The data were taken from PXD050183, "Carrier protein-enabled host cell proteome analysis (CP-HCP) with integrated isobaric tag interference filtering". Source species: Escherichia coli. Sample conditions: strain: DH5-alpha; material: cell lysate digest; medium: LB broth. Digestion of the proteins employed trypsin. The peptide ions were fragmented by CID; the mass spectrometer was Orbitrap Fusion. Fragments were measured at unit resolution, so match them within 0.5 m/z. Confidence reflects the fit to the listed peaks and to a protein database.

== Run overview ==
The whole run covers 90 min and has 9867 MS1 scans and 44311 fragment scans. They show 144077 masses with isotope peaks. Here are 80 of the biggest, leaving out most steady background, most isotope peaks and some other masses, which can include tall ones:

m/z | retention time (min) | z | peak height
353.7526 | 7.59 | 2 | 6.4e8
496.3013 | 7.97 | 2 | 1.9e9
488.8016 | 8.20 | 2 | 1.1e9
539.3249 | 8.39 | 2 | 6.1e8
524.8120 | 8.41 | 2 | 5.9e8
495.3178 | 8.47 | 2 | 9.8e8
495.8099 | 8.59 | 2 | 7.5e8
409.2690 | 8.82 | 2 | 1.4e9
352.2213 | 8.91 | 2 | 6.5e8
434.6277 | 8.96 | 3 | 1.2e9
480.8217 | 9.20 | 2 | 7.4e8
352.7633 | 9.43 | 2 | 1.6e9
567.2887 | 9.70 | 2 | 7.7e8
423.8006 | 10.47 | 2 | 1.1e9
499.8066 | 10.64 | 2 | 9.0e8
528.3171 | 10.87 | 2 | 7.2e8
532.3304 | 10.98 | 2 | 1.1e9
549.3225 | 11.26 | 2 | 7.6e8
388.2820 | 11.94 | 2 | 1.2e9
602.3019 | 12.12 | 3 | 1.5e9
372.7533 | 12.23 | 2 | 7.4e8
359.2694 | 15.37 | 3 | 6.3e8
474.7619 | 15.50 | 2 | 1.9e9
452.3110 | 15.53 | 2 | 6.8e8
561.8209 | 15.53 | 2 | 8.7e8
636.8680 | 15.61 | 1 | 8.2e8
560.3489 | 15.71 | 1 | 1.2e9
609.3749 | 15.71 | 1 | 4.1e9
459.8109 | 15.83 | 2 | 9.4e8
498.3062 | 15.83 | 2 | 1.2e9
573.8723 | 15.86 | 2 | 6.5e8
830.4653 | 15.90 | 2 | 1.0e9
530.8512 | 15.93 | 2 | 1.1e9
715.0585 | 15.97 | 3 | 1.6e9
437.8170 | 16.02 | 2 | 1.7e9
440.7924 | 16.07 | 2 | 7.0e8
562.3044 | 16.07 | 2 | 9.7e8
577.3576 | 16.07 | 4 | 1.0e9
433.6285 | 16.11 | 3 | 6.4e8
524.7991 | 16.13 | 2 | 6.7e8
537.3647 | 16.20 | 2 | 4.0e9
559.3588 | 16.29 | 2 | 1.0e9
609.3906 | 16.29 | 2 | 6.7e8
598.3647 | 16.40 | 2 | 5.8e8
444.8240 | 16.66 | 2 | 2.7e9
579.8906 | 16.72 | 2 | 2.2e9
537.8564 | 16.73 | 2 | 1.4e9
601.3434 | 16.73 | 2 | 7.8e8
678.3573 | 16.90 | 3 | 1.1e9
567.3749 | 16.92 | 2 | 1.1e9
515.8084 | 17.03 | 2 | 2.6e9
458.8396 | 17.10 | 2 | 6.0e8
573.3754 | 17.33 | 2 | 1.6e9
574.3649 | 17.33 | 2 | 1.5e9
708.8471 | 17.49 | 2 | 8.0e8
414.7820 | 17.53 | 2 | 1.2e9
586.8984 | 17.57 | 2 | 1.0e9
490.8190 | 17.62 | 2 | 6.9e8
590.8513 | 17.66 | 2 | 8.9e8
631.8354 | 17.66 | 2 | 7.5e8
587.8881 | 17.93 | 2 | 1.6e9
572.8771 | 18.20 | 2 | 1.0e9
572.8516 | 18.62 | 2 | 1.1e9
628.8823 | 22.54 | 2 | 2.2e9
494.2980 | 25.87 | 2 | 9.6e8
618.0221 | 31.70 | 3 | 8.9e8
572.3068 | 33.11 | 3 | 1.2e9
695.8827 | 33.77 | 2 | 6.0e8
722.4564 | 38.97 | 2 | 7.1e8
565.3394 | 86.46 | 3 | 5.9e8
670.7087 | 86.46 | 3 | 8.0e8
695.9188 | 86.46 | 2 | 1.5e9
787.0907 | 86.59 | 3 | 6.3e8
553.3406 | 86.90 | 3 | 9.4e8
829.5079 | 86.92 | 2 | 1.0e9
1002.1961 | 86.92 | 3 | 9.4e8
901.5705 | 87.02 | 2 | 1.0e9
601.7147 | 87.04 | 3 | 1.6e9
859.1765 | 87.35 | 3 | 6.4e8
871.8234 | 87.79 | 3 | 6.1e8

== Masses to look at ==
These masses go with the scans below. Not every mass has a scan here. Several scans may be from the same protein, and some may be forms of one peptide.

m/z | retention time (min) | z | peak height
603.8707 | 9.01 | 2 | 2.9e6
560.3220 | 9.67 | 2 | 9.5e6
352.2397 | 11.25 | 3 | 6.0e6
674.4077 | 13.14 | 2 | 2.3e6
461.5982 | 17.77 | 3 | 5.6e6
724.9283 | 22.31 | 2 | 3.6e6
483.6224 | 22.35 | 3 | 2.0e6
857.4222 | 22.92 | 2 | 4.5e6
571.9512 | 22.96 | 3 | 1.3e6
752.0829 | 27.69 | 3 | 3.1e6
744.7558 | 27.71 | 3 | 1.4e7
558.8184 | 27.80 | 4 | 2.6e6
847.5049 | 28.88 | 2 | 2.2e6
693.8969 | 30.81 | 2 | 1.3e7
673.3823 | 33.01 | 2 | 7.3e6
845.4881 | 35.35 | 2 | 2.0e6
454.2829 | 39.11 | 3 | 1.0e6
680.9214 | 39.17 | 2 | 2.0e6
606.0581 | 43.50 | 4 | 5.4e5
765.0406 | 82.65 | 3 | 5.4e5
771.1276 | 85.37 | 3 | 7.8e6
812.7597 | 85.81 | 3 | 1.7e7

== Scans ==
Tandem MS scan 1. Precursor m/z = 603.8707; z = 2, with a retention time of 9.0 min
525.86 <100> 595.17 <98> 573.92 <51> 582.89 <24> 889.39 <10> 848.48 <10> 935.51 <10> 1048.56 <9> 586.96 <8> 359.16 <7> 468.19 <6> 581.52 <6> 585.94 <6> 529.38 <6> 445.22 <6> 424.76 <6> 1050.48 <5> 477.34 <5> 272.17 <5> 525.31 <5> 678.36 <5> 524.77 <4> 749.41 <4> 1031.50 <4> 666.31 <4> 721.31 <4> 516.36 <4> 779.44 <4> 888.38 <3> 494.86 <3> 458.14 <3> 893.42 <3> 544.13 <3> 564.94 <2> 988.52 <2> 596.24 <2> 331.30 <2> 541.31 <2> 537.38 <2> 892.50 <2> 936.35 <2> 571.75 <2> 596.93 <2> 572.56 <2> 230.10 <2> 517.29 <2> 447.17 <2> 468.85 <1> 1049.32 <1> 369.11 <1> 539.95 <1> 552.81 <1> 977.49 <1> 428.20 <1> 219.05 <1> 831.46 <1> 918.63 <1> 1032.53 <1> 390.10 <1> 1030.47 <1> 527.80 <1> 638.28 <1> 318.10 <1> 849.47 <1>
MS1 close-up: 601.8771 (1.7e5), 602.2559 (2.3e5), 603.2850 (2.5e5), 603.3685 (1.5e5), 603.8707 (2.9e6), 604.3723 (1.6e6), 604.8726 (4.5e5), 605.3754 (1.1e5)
Rank 1: [+229.1629]-EVAHLRPR
Certainty: 0.99
Could also be: none
Ions assigned: y2 = 272.17, y4 = 541.31, y5 = 678.36, y6 = 749.41, y7 = 848.48, y7++ = 424.76, b1 = 359.16, b2 = 458.14, b3 = 529.38, b4 = 666.31, b5 = 779.44, b6 = 935.51, parent-H2O++ = 595.17, y7 isotope = 849.47, b6 isotope = 936.35

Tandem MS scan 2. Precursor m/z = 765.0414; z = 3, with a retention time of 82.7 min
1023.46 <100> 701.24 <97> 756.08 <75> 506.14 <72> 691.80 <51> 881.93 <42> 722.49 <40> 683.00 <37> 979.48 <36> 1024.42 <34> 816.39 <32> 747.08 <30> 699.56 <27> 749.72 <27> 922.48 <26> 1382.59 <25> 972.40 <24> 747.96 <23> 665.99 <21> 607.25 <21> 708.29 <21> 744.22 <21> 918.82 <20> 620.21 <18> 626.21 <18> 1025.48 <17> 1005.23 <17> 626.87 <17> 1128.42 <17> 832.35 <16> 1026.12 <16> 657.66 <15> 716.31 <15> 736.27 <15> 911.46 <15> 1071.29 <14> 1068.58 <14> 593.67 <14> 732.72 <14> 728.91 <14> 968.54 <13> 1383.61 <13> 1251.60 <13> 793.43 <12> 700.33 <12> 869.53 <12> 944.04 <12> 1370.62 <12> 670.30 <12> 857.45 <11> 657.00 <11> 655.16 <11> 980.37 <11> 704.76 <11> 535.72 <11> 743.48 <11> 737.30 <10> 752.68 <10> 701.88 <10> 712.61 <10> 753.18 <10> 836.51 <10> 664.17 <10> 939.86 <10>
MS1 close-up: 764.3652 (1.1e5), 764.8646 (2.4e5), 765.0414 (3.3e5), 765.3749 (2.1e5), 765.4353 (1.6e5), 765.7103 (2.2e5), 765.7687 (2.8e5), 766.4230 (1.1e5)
Rank 1: [+229.1629]-FENPVYWGVDLSSEHER
Certainty: 0.99
Could also be: none
Ions assigned: y6 = 744.22, y7 = 857.45, y8 = 972.40, y10 = 1128.42, y11++ = 657.66, b2 = 506.14, b3 = 620.21, b5 = 816.39, b6 = 979.48, b6 isotope = 980.37

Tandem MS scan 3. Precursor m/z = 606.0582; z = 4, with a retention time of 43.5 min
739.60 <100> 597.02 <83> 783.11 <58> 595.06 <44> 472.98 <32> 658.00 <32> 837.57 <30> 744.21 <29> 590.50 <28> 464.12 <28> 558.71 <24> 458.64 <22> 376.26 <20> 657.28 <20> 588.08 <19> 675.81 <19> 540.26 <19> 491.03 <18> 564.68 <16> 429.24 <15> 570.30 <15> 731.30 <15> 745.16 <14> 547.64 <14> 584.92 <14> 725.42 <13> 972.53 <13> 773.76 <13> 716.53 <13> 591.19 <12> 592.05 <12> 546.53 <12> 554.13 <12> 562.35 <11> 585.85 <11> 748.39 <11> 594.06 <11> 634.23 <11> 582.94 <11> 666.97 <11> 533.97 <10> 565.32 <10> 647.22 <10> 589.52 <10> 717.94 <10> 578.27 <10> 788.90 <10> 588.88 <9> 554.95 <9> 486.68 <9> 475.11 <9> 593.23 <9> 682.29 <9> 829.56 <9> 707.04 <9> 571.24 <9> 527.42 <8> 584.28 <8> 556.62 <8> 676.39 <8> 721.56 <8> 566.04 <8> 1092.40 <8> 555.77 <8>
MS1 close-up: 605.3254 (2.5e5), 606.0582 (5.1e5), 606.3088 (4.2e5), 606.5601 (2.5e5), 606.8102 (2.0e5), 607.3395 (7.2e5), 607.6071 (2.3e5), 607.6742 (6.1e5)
Against scan 2, the neutral mass is about 128.10 Da heavier. The peaks in common include that scan's y6, y8 and y11++. Shifted by that mass: scan 2's b2 to 634.23 (b3 here), b3 to 748.39 (b4 here).
Rank 1: K[+229.1629]FENPVYWGVDLSSEHER
Certainty: 0.95
Could also be: none
Ions assigned: y4 = 570.30, y5 = 657.28, y6 = 744.21, y8 = 972.53, y10++ = 564.68, y11++ = 658.00, y12++ = 739.60, y13++ = 788.90, y14++ = 837.57, y15+++ = 597.02, b3 = 634.23, b4 = 748.39, b6++ = 472.98, b9++ = 675.81, b10++ = 725.42, b11++ = 783.11, y6 isotope = 745.16

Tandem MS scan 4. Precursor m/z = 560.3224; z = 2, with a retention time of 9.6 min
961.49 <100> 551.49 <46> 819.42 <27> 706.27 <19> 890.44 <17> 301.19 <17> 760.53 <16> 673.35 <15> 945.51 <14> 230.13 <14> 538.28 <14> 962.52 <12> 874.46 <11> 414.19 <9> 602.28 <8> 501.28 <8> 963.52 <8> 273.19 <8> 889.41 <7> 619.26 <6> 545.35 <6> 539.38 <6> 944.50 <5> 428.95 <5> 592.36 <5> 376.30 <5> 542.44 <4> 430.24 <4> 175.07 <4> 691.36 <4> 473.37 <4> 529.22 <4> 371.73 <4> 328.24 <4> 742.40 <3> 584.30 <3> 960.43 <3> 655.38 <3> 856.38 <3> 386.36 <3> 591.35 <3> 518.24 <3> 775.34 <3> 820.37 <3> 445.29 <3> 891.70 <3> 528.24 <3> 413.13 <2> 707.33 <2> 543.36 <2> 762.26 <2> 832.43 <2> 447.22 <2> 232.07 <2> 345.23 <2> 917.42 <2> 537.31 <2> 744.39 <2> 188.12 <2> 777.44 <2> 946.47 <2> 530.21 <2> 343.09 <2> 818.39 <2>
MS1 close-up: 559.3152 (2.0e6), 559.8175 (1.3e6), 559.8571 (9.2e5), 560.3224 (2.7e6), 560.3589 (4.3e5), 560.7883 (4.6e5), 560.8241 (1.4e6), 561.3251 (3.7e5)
Rank 1: [+229.1629]-ALSTASNAR
Certainty: 0.99
Could also be: none
Ions assigned: y1 = 175.07, y4 = 447.22, y5 = 518.24, y6 = 619.26, y7 = 706.27, y8 = 819.42, b1 = 301.19, b2 = 414.19, b3 = 501.28, b4 = 602.28, b5 = 673.35, b6 = 760.53, b7 = 874.46, b8 = 945.51, y3-NH3 = 343.09, y4-NH3 = 430.24, b4-H2O = 584.30, b5-H2O = 655.38, b6-H2O = 742.40, b7-H2O = 856.38, a1 = 273.19, a3 = 473.37, parent-H2O++ = 551.49, y7 isotope = 707.33, y8 isotope = 820.37, b8 isotope = 946.47

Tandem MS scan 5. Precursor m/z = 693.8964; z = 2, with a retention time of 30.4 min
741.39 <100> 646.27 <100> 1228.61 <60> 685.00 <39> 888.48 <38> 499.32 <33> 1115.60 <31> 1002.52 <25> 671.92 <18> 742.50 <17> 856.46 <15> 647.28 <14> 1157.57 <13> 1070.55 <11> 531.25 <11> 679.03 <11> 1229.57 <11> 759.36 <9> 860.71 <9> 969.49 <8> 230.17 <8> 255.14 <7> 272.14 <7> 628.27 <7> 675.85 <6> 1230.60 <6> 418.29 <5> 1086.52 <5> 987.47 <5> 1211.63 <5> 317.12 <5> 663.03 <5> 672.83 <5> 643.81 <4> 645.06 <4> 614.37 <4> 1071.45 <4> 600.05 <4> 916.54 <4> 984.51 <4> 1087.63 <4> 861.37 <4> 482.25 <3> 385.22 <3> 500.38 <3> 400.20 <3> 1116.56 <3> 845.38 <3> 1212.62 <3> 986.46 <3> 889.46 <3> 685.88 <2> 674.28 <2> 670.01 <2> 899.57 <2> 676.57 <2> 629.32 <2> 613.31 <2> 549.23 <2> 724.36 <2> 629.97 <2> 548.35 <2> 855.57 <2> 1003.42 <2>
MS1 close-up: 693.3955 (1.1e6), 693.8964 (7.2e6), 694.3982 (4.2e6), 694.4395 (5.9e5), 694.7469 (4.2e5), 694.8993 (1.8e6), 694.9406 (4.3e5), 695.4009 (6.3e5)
Rank 1: [+229.1629]-STLDLENLPR
Certainty: 0.99
Could also be: none
Ions assigned: y2 = 272.14, y3 = 385.22, y4 = 499.32, y6 = 741.39, y7 = 856.46, y8 = 969.49, y9 = 1070.55, b1 = 317.12, b2 = 418.29, b3 = 531.25, b4 = 646.27, b5 = 759.36, b6 = 888.48, b7 = 1002.52, b8 = 1115.60, b9 = 1212.62, y2-NH3 = 255.14, y4-NH3 = 482.25, y6-NH3 = 724.36, b2-H2O = 400.20, b7-H2O = 984.51, parent-H2O++ = 685.00, y4 isotope = 500.38, b4 isotope = 647.28, y6 isotope = 742.50, b6 isotope = 889.46, b7 isotope = 1003.42, y9 isotope = 1071.45, b8 isotope = 1116.56

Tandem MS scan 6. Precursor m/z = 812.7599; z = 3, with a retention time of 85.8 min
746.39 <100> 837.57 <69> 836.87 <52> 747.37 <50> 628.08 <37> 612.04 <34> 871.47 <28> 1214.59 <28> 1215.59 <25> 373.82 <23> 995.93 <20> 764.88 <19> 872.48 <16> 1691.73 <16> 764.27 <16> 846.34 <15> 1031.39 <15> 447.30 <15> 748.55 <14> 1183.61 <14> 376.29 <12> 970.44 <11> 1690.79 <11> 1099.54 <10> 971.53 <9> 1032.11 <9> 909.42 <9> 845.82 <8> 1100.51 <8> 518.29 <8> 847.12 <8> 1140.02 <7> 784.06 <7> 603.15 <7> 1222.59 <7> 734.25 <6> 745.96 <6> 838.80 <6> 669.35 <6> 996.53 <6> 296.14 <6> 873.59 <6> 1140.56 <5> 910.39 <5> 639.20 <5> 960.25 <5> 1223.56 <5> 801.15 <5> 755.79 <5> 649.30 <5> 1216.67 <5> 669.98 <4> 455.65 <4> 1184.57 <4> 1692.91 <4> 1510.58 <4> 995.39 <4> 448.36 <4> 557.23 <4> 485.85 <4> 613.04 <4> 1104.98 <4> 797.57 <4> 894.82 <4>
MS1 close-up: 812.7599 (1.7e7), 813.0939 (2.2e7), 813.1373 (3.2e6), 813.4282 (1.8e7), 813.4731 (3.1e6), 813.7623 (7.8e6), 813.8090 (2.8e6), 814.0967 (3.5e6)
Rank 1: [+229.1629]-VEVAGWVEDPDTYPMAAK[+229.1629]
Certainty: 0.99
Could also be: none
Ions assigned: y1 = 376.29, y2 = 447.30, y3 = 518.29, y4 = 649.30, y5 = 746.39, y5++ = 373.82, y6 = 909.42, y9 = 1222.59, y9++ = 612.04, y10++ = 669.35, b3 = 557.23, b6 = 871.47, b7 = 970.44, b8 = 1099.54, b9 = 1214.59, b12++ = 764.27, b13 = 1690.79, b13++ = 846.34, b16++ = 995.93, b17++ = 1031.39, b13-H2O++ = 836.87, y2 isotope = 448.36, y5 isotope = 747.37, b6 isotope = 872.48, y6 isotope = 910.39, b7 isotope = 971.53, b8 isotope = 1100.51, b9 isotope = 1215.59, y9 isotope = 1223.56

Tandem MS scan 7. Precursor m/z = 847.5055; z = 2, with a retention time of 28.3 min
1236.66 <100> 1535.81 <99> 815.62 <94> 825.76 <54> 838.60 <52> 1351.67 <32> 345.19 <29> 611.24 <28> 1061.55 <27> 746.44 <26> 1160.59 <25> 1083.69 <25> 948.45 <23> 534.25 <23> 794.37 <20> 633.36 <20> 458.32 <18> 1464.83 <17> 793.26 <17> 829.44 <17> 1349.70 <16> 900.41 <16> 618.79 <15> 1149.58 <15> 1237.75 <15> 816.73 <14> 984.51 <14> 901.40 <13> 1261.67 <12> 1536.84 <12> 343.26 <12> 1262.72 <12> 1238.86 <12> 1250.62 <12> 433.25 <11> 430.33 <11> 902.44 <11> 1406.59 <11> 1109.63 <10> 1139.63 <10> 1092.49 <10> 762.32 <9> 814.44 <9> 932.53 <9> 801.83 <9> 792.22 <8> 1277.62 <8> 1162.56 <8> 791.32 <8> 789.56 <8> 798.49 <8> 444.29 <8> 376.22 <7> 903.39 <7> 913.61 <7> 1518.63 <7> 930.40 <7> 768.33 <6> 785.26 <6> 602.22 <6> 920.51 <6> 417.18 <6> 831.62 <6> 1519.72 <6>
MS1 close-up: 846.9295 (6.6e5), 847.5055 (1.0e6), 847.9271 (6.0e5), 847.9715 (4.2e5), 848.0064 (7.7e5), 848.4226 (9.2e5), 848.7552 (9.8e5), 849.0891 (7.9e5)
Rank 1: [+229.1629]-LTTGC[+57.0215]SVIVTGK[+229.1629]
Certainty: 0.99
Could also be: none
Ions assigned: y1 = 376.22, y2 = 433.25, y3 = 534.25, y4 = 633.36, y5 = 746.44, y7 = 932.53, y8 = 1092.49, y9 = 1149.58, y10 = 1250.62, y11 = 1351.67, b1 = 343.26, b2 = 444.29, b4 = 602.22, b5 = 762.32, b7 = 948.45, b8 = 1061.55, b9 = 1160.59, b10 = 1261.67, b7-H2O = 930.40, a7 = 920.51, parent-H2O++ = 838.60, b10 isotope = 1262.72

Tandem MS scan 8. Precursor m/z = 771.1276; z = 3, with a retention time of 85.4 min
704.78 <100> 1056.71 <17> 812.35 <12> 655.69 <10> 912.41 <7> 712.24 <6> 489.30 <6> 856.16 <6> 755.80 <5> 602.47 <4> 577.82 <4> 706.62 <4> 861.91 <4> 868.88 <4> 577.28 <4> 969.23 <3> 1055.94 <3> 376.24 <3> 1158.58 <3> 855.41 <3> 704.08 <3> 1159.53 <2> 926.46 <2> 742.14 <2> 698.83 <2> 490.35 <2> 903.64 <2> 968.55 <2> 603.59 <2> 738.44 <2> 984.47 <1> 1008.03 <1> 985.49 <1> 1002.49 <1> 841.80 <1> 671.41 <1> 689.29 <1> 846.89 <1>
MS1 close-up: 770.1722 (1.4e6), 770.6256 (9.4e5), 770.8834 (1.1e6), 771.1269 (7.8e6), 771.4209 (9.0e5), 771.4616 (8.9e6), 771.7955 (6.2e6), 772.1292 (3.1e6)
Rank 1: TVPYEVAEIRPQVGGIIIK[+229.1629]
Certainty: 0.99
Could also be: none
Ions assigned: y1 = 376.24, y2 = 489.30, y3 = 602.47, y8 = 1056.71, y9++ = 577.82, y10++ = 655.69, y11++ = 712.24, y13++ = 812.35, y17+++ = 704.78, b6 = 689.29, b9 = 1002.49, b10 = 1158.58, b16++ = 855.41, b18++ = 968.55, y2 isotope = 490.35, y3 isotope = 603.59, b10 isotope = 1159.53

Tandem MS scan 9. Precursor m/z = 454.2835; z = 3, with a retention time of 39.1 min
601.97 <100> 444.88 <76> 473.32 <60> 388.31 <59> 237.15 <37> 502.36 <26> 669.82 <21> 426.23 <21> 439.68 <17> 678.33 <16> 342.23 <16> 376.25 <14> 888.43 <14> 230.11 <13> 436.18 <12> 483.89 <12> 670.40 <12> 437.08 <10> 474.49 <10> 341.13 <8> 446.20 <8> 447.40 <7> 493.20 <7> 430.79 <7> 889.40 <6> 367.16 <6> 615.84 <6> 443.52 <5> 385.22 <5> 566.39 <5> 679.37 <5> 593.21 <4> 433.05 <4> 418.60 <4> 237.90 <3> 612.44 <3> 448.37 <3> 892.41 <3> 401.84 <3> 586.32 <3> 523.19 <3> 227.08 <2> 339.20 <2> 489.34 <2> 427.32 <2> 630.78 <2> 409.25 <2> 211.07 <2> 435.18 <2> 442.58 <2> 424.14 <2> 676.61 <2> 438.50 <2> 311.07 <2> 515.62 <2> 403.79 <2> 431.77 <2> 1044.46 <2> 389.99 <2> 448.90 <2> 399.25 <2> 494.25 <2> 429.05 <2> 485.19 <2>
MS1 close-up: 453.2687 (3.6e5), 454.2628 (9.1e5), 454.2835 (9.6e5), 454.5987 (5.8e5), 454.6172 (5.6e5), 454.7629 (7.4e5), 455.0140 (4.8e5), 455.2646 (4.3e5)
Rank 1: [+229.1629]-YGDIPLPK[+229.1629]
Certainty: 0.99
Could also be: none
Ions assigned: y1 = 376.25, y2 = 473.32, y2++ = 237.15, y3 = 586.32, y4++ = 342.23, b4 = 678.33, b5++ = 388.31, b6 = 888.43, b6++ = 444.88, b7++ = 493.20, b6-H2O++ or b6-NH3++ = 436.18, y2 isotope = 474.49, b4 isotope = 679.37, b6 isotope = 889.40

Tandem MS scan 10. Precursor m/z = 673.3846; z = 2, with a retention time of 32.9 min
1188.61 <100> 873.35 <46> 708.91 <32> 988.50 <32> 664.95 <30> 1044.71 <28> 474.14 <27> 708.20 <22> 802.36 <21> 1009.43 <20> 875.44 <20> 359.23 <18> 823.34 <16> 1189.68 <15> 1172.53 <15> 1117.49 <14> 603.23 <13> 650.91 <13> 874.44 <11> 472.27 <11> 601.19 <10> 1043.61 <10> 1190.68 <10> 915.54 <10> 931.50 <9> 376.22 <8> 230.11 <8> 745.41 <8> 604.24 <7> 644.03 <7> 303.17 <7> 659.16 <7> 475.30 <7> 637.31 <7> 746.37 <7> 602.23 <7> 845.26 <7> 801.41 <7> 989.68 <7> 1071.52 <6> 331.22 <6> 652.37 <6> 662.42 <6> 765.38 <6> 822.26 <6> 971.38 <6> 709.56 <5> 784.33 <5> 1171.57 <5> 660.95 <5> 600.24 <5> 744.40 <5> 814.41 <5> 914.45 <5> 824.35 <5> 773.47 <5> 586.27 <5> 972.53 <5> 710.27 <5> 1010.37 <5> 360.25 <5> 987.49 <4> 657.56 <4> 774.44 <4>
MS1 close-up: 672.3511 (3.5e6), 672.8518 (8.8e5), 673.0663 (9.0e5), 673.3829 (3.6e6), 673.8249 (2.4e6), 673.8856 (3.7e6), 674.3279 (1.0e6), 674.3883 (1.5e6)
Rank 1: [+229.1629]-EIESIIEAGR
Certainty: 0.90
Could also be: none
Ions assigned: y3 = 303.17, y7 = 745.41, y8 = 874.44, y9 = 987.49, b1 = 359.23, b2 = 472.27, b3 = 601.19, b5 = 801.41, b6 = 914.45, b7 = 1043.61, b9 = 1171.57, a1 = 331.22, a5 = 773.47, b1 isotope = 360.25

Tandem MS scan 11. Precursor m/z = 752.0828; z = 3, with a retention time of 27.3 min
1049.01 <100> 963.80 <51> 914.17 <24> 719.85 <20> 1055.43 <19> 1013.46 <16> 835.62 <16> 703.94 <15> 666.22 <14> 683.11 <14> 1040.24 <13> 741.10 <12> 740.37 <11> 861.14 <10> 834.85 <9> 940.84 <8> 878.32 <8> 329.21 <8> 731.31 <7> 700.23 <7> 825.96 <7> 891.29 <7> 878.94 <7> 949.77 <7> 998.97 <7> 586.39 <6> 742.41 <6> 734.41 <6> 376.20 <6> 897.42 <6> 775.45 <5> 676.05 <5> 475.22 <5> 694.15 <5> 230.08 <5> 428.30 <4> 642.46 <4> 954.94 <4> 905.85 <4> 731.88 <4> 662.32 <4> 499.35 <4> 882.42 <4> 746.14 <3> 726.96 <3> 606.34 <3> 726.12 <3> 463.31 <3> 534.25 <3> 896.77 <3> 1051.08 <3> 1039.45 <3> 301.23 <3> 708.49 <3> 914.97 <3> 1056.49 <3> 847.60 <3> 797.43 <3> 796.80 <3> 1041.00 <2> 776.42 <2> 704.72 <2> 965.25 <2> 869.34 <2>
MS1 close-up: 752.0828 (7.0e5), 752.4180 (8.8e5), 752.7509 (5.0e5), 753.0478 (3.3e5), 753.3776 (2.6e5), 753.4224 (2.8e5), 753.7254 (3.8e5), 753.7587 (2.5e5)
Rank 1: [+229.1629]-VVASPGQGQQFEIQASK[+229.1629] with a sodium ion in place of a proton (+21.982 Da); the site is not settled
Certainty: 0.90
Could also be: none
Ions assigned: y1 = 376.20, y3 = 534.25, y4 = 662.32, y5 = 775.45, y13++ = 834.85, y15++ = 914.17, y16++ = 963.80, b1 = 329.21, b2 = 428.30, b3 = 499.35, b4 = 586.39, b14++ = 861.14, y7-H2O = 1055.43, a1 = 301.23, b6 or b12++ = 740.37, y5 isotope = 776.42

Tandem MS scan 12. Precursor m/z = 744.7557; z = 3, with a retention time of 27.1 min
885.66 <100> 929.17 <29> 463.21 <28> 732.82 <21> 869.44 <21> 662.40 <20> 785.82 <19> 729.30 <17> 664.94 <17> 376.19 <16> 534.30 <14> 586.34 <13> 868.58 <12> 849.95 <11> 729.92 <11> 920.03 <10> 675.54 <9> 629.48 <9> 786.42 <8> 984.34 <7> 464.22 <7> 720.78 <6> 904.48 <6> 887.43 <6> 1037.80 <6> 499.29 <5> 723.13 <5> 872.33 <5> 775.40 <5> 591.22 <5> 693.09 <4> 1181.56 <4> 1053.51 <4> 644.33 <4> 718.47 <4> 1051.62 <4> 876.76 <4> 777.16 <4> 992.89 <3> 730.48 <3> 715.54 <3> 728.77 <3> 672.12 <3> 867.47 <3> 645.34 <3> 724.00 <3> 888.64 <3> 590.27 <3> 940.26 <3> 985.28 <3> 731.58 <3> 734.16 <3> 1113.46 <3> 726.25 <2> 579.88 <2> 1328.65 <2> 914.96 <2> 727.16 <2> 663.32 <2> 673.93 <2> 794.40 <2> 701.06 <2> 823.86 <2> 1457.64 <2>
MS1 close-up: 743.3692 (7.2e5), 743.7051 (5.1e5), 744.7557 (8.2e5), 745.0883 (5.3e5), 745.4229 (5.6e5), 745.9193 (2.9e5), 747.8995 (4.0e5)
Relative to scan 11, the neutral mass is about 21.98 Da lighter. Shared peaks include scan 11's b3, b4, y1, y3 and y4. Moved by the same mass, divided by the ion's charge: scan 11's b14++ to 849.95, y13++ to 823.86.
Rank 1: [+229.1629]-VVASPGQGQQFEIQASK[+229.1629]
Certainty: 0.99
Could also be: none
Ions assigned: y1 = 376.19, y3 = 534.30, y4 = 662.40, y6 = 904.48, y7 = 1051.62, y8++ = 590.27, y13++ = 823.86, y14++ = 867.47, b3 = 499.29, b4 = 586.34, b7 = 868.58, b9 = 1053.51, b10 = 1181.56, b11 = 1328.65, b11++ = 664.94, b12 = 1457.64, b12++ = 729.30, b13++ = 785.82, b14++ = 849.95, b15++ = 885.66, b16++ = 929.17, y4-H2O = 644.33, y6-NH3 = 887.43, b16-H2O++ = 920.03, y2 or b8++ = 463.21, y4 isotope = 663.32

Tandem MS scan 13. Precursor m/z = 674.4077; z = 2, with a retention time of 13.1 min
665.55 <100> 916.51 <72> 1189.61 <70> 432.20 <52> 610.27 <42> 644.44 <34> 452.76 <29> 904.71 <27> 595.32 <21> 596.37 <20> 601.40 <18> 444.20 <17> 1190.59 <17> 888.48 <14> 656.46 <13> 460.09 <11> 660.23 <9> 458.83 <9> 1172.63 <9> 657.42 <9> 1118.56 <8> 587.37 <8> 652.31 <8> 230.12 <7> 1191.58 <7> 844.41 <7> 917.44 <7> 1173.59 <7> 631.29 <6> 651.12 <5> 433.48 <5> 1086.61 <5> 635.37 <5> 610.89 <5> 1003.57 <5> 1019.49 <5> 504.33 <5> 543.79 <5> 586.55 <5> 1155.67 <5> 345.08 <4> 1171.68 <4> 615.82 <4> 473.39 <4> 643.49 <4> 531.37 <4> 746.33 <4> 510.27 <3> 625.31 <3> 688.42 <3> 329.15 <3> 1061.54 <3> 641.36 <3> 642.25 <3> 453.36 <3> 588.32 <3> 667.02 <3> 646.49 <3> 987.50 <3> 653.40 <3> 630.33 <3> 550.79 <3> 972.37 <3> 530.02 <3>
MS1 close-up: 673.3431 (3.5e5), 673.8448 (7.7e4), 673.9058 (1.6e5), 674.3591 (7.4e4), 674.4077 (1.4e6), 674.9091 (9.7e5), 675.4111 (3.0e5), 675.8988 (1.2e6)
Rank 1: [+229.1629]-VDK[+229.1629]DAVSR
Certainty: 0.95
Could also be: none
Ions assigned: y4 = 432.20, y6 = 904.71, y6++ = 452.76, y7 = 1019.49, y7++ = 510.27, b1 = 329.15, b2 = 444.20, b4 = 916.51, b4++ = 458.83, b5 = 987.50, b6 = 1086.61, b7++ = 587.37, b7-H2O = 1155.67, a4 = 888.48, parent-H2O++ = 665.55, b4 isotope = 917.44

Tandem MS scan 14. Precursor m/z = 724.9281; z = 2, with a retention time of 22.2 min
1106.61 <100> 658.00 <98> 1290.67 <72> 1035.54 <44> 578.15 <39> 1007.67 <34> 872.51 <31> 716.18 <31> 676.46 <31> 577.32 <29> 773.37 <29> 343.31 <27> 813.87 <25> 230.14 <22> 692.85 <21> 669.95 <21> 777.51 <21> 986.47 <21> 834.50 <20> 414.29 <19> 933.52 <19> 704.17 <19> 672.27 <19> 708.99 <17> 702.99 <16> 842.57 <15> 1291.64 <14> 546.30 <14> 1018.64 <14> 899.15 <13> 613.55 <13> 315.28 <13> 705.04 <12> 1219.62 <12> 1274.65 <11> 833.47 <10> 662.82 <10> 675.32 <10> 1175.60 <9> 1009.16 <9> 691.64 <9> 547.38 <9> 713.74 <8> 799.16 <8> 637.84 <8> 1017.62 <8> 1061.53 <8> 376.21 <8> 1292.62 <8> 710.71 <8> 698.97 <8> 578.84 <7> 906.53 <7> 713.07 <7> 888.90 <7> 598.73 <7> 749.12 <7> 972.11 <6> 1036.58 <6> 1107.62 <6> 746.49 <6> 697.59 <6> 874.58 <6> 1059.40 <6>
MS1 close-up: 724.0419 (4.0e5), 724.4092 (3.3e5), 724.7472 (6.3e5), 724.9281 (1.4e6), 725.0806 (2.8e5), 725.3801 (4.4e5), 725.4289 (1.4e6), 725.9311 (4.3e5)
Rank 1: [+229.1629]-IAYVTGVQNVR
Certainty: 0.99
Could also be: none
Ions assigned: y6 = 672.27, y7 = 773.37, y8 = 872.51, y9 = 1035.54, y10 = 1106.61, b1 = 343.31, b2 = 414.29, b3 = 577.32, b4 = 676.46, b5 = 777.51, b6 = 834.50, b7 = 933.52, b8 = 1061.53, b9 = 1175.60, b10 = 1274.65, y9-H2O = 1017.62, a1 = 315.28, parent-H2O++ = 716.18, y9 isotope = 1036.58, y10 isotope = 1107.62

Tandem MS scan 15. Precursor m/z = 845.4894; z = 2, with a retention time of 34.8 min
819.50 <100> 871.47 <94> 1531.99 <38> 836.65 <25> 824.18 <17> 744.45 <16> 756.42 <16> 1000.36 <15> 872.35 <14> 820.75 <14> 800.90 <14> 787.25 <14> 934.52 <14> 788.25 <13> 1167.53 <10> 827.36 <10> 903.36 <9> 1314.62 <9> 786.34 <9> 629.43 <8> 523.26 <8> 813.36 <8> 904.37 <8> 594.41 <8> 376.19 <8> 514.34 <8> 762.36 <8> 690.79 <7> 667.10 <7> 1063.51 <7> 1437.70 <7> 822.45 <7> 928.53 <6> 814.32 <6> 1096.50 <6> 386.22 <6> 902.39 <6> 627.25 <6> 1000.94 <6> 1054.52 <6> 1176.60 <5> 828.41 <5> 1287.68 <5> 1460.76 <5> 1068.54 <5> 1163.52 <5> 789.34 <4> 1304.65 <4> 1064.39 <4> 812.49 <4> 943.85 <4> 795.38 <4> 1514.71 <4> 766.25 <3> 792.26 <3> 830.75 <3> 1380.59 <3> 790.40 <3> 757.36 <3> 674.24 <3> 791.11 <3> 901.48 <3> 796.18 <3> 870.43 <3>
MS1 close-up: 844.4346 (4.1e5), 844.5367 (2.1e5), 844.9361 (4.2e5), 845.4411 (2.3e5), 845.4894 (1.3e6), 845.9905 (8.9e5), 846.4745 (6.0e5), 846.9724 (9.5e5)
Rank 1: [+229.1629]-GVQLEDGPAAFK[+229.1629]
Certainty: 0.99
Could also be: none
Ions assigned: y1 = 376.19, y2 = 523.26, y3 = 594.41, y5 = 762.36, y6 = 819.50, y7 = 934.52, y8 = 1063.51, y9 = 1176.60, y10 = 1304.65, b2 = 386.22, b3 = 514.34, b4 = 627.25, b5 = 756.42, b6 = 871.47, b7 = 928.53, b9 = 1096.50, b10 = 1167.53, b11 = 1314.62, y5-H2O = 744.45, y10-NH3 = 1287.68, a9 = 1068.54, parent-H2O++ = 836.65, b5 isotope = 757.36, b6 isotope = 872.35, y8 isotope = 1064.39

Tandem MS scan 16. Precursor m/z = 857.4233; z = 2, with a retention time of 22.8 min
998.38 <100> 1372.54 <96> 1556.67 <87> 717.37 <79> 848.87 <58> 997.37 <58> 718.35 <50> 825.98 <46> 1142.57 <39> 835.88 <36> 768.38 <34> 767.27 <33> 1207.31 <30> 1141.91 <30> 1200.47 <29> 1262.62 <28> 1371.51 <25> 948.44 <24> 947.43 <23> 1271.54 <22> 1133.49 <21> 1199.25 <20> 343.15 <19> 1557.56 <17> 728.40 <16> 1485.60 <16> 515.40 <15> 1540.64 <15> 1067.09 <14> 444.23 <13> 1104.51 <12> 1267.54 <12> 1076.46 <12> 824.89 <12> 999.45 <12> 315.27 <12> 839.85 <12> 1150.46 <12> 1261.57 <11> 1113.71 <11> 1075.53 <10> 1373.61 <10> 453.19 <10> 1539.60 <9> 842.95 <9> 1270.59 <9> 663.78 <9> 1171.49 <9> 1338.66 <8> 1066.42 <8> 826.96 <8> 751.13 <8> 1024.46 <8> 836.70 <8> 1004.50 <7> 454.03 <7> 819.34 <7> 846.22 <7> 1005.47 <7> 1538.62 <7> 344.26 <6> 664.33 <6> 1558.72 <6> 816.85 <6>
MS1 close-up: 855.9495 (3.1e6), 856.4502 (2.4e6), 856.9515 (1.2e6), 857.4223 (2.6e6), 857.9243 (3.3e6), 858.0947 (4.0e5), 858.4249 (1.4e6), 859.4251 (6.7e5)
Rank 1: [+229.1629]-ITASDTEGAGEMFR
Certainty: 0.99
Could also be: none
Ions assigned: y3 = 453.19, y7 = 767.27, y9 = 997.37, y12 = 1270.59, y13 = 1371.51, b1 = 343.15, b2 = 444.23, b3 = 515.40, b5 = 717.37, b7 = 947.43, b8 = 1004.50, b9 = 1075.53, b11 = 1261.57, b13 = 1539.60, a1 = 315.27, a10 = 1104.51

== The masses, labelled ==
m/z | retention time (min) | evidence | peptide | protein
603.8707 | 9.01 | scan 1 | [+229.1629]-EVAHLRPR | asnS
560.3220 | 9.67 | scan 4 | [+229.1629]-ALSTASNAR | mdtE
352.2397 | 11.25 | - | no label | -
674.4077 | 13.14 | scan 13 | [+229.1629]-VDK[+229.1629]DAVSR | asnS
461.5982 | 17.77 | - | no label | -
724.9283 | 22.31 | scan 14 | [+229.1629]-IAYVTGVQNVR | asnS
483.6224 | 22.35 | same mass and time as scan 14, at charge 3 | [+229.1629]-IAYVTGVQNVR | asnS
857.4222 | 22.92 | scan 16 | [+229.1629]-ITASDTEGAGEMFR | asnS
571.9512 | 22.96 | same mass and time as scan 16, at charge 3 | [+229.1629]-ITASDTEGAGEMFR | asnS
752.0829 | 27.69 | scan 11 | [+229.1629]-VVASPGQGQQFEIQASK[+229.1629] with a sodium ion in place of a proton (+21.982 Da); the site is not settled | asnS
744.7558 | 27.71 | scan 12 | [+229.1629]-VVASPGQGQQFEIQASK[+229.1629] | asnS
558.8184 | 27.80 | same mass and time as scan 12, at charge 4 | [+229.1629]-VVASPGQGQQFEIQASK[+229.1629] | asnS
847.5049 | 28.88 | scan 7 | [+229.1629]-LTTGC[+57.0215]SVIVTGK[+229.1629] | asnS
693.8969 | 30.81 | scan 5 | [+229.1629]-STLDLENLPR | asnS
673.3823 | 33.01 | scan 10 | [+229.1629]-EIESIIEAGR | rluB
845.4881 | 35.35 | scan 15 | [+229.1629]-GVQLEDGPAAFK[+229.1629] | rluB
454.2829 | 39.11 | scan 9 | [+229.1629]-YGDIPLPK[+229.1629] | rluB
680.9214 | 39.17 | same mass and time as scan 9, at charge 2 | [+229.1629]-YGDIPLPK[+229.1629] | rluB
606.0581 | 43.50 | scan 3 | K[+229.1629]FENPVYWGVDLSSEHER | asnS
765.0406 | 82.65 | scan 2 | [+229.1629]-FENPVYWGVDLSSEHER | asnS
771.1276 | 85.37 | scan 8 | TVPYEVAEIRPQVGGIIIK[+229.1629] | mdtE
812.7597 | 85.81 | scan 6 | [+229.1629]-VEVAGWVEDPDTYPMAAK[+229.1629] | asnS

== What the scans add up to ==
- Scans 1, 2, 3, 5, 6, 7, 11, 12, 13, 14 and 16: 10 peptides of Asparagine--tRNA ligase (asnS, P0A8M0). These scans cover residues 68-114, 123-130, 165-178, 180-189, 292-299, 326-343 and 442-452 of its 466 residues.
- Scans 4 and 8: 2 peptides of Multidrug resistance protein MdtE (mdtE, P37636). These scans cover residues 56-74 and 111-119 of its 385 residues.
- Scans 9, 10 and 15: 3 peptides of Ribosomal large subunit pseudouridine synthase B (rluB, Q8X4Q8). These scans cover residues 19-28, 159-170 and 215-222 of its 290 residues.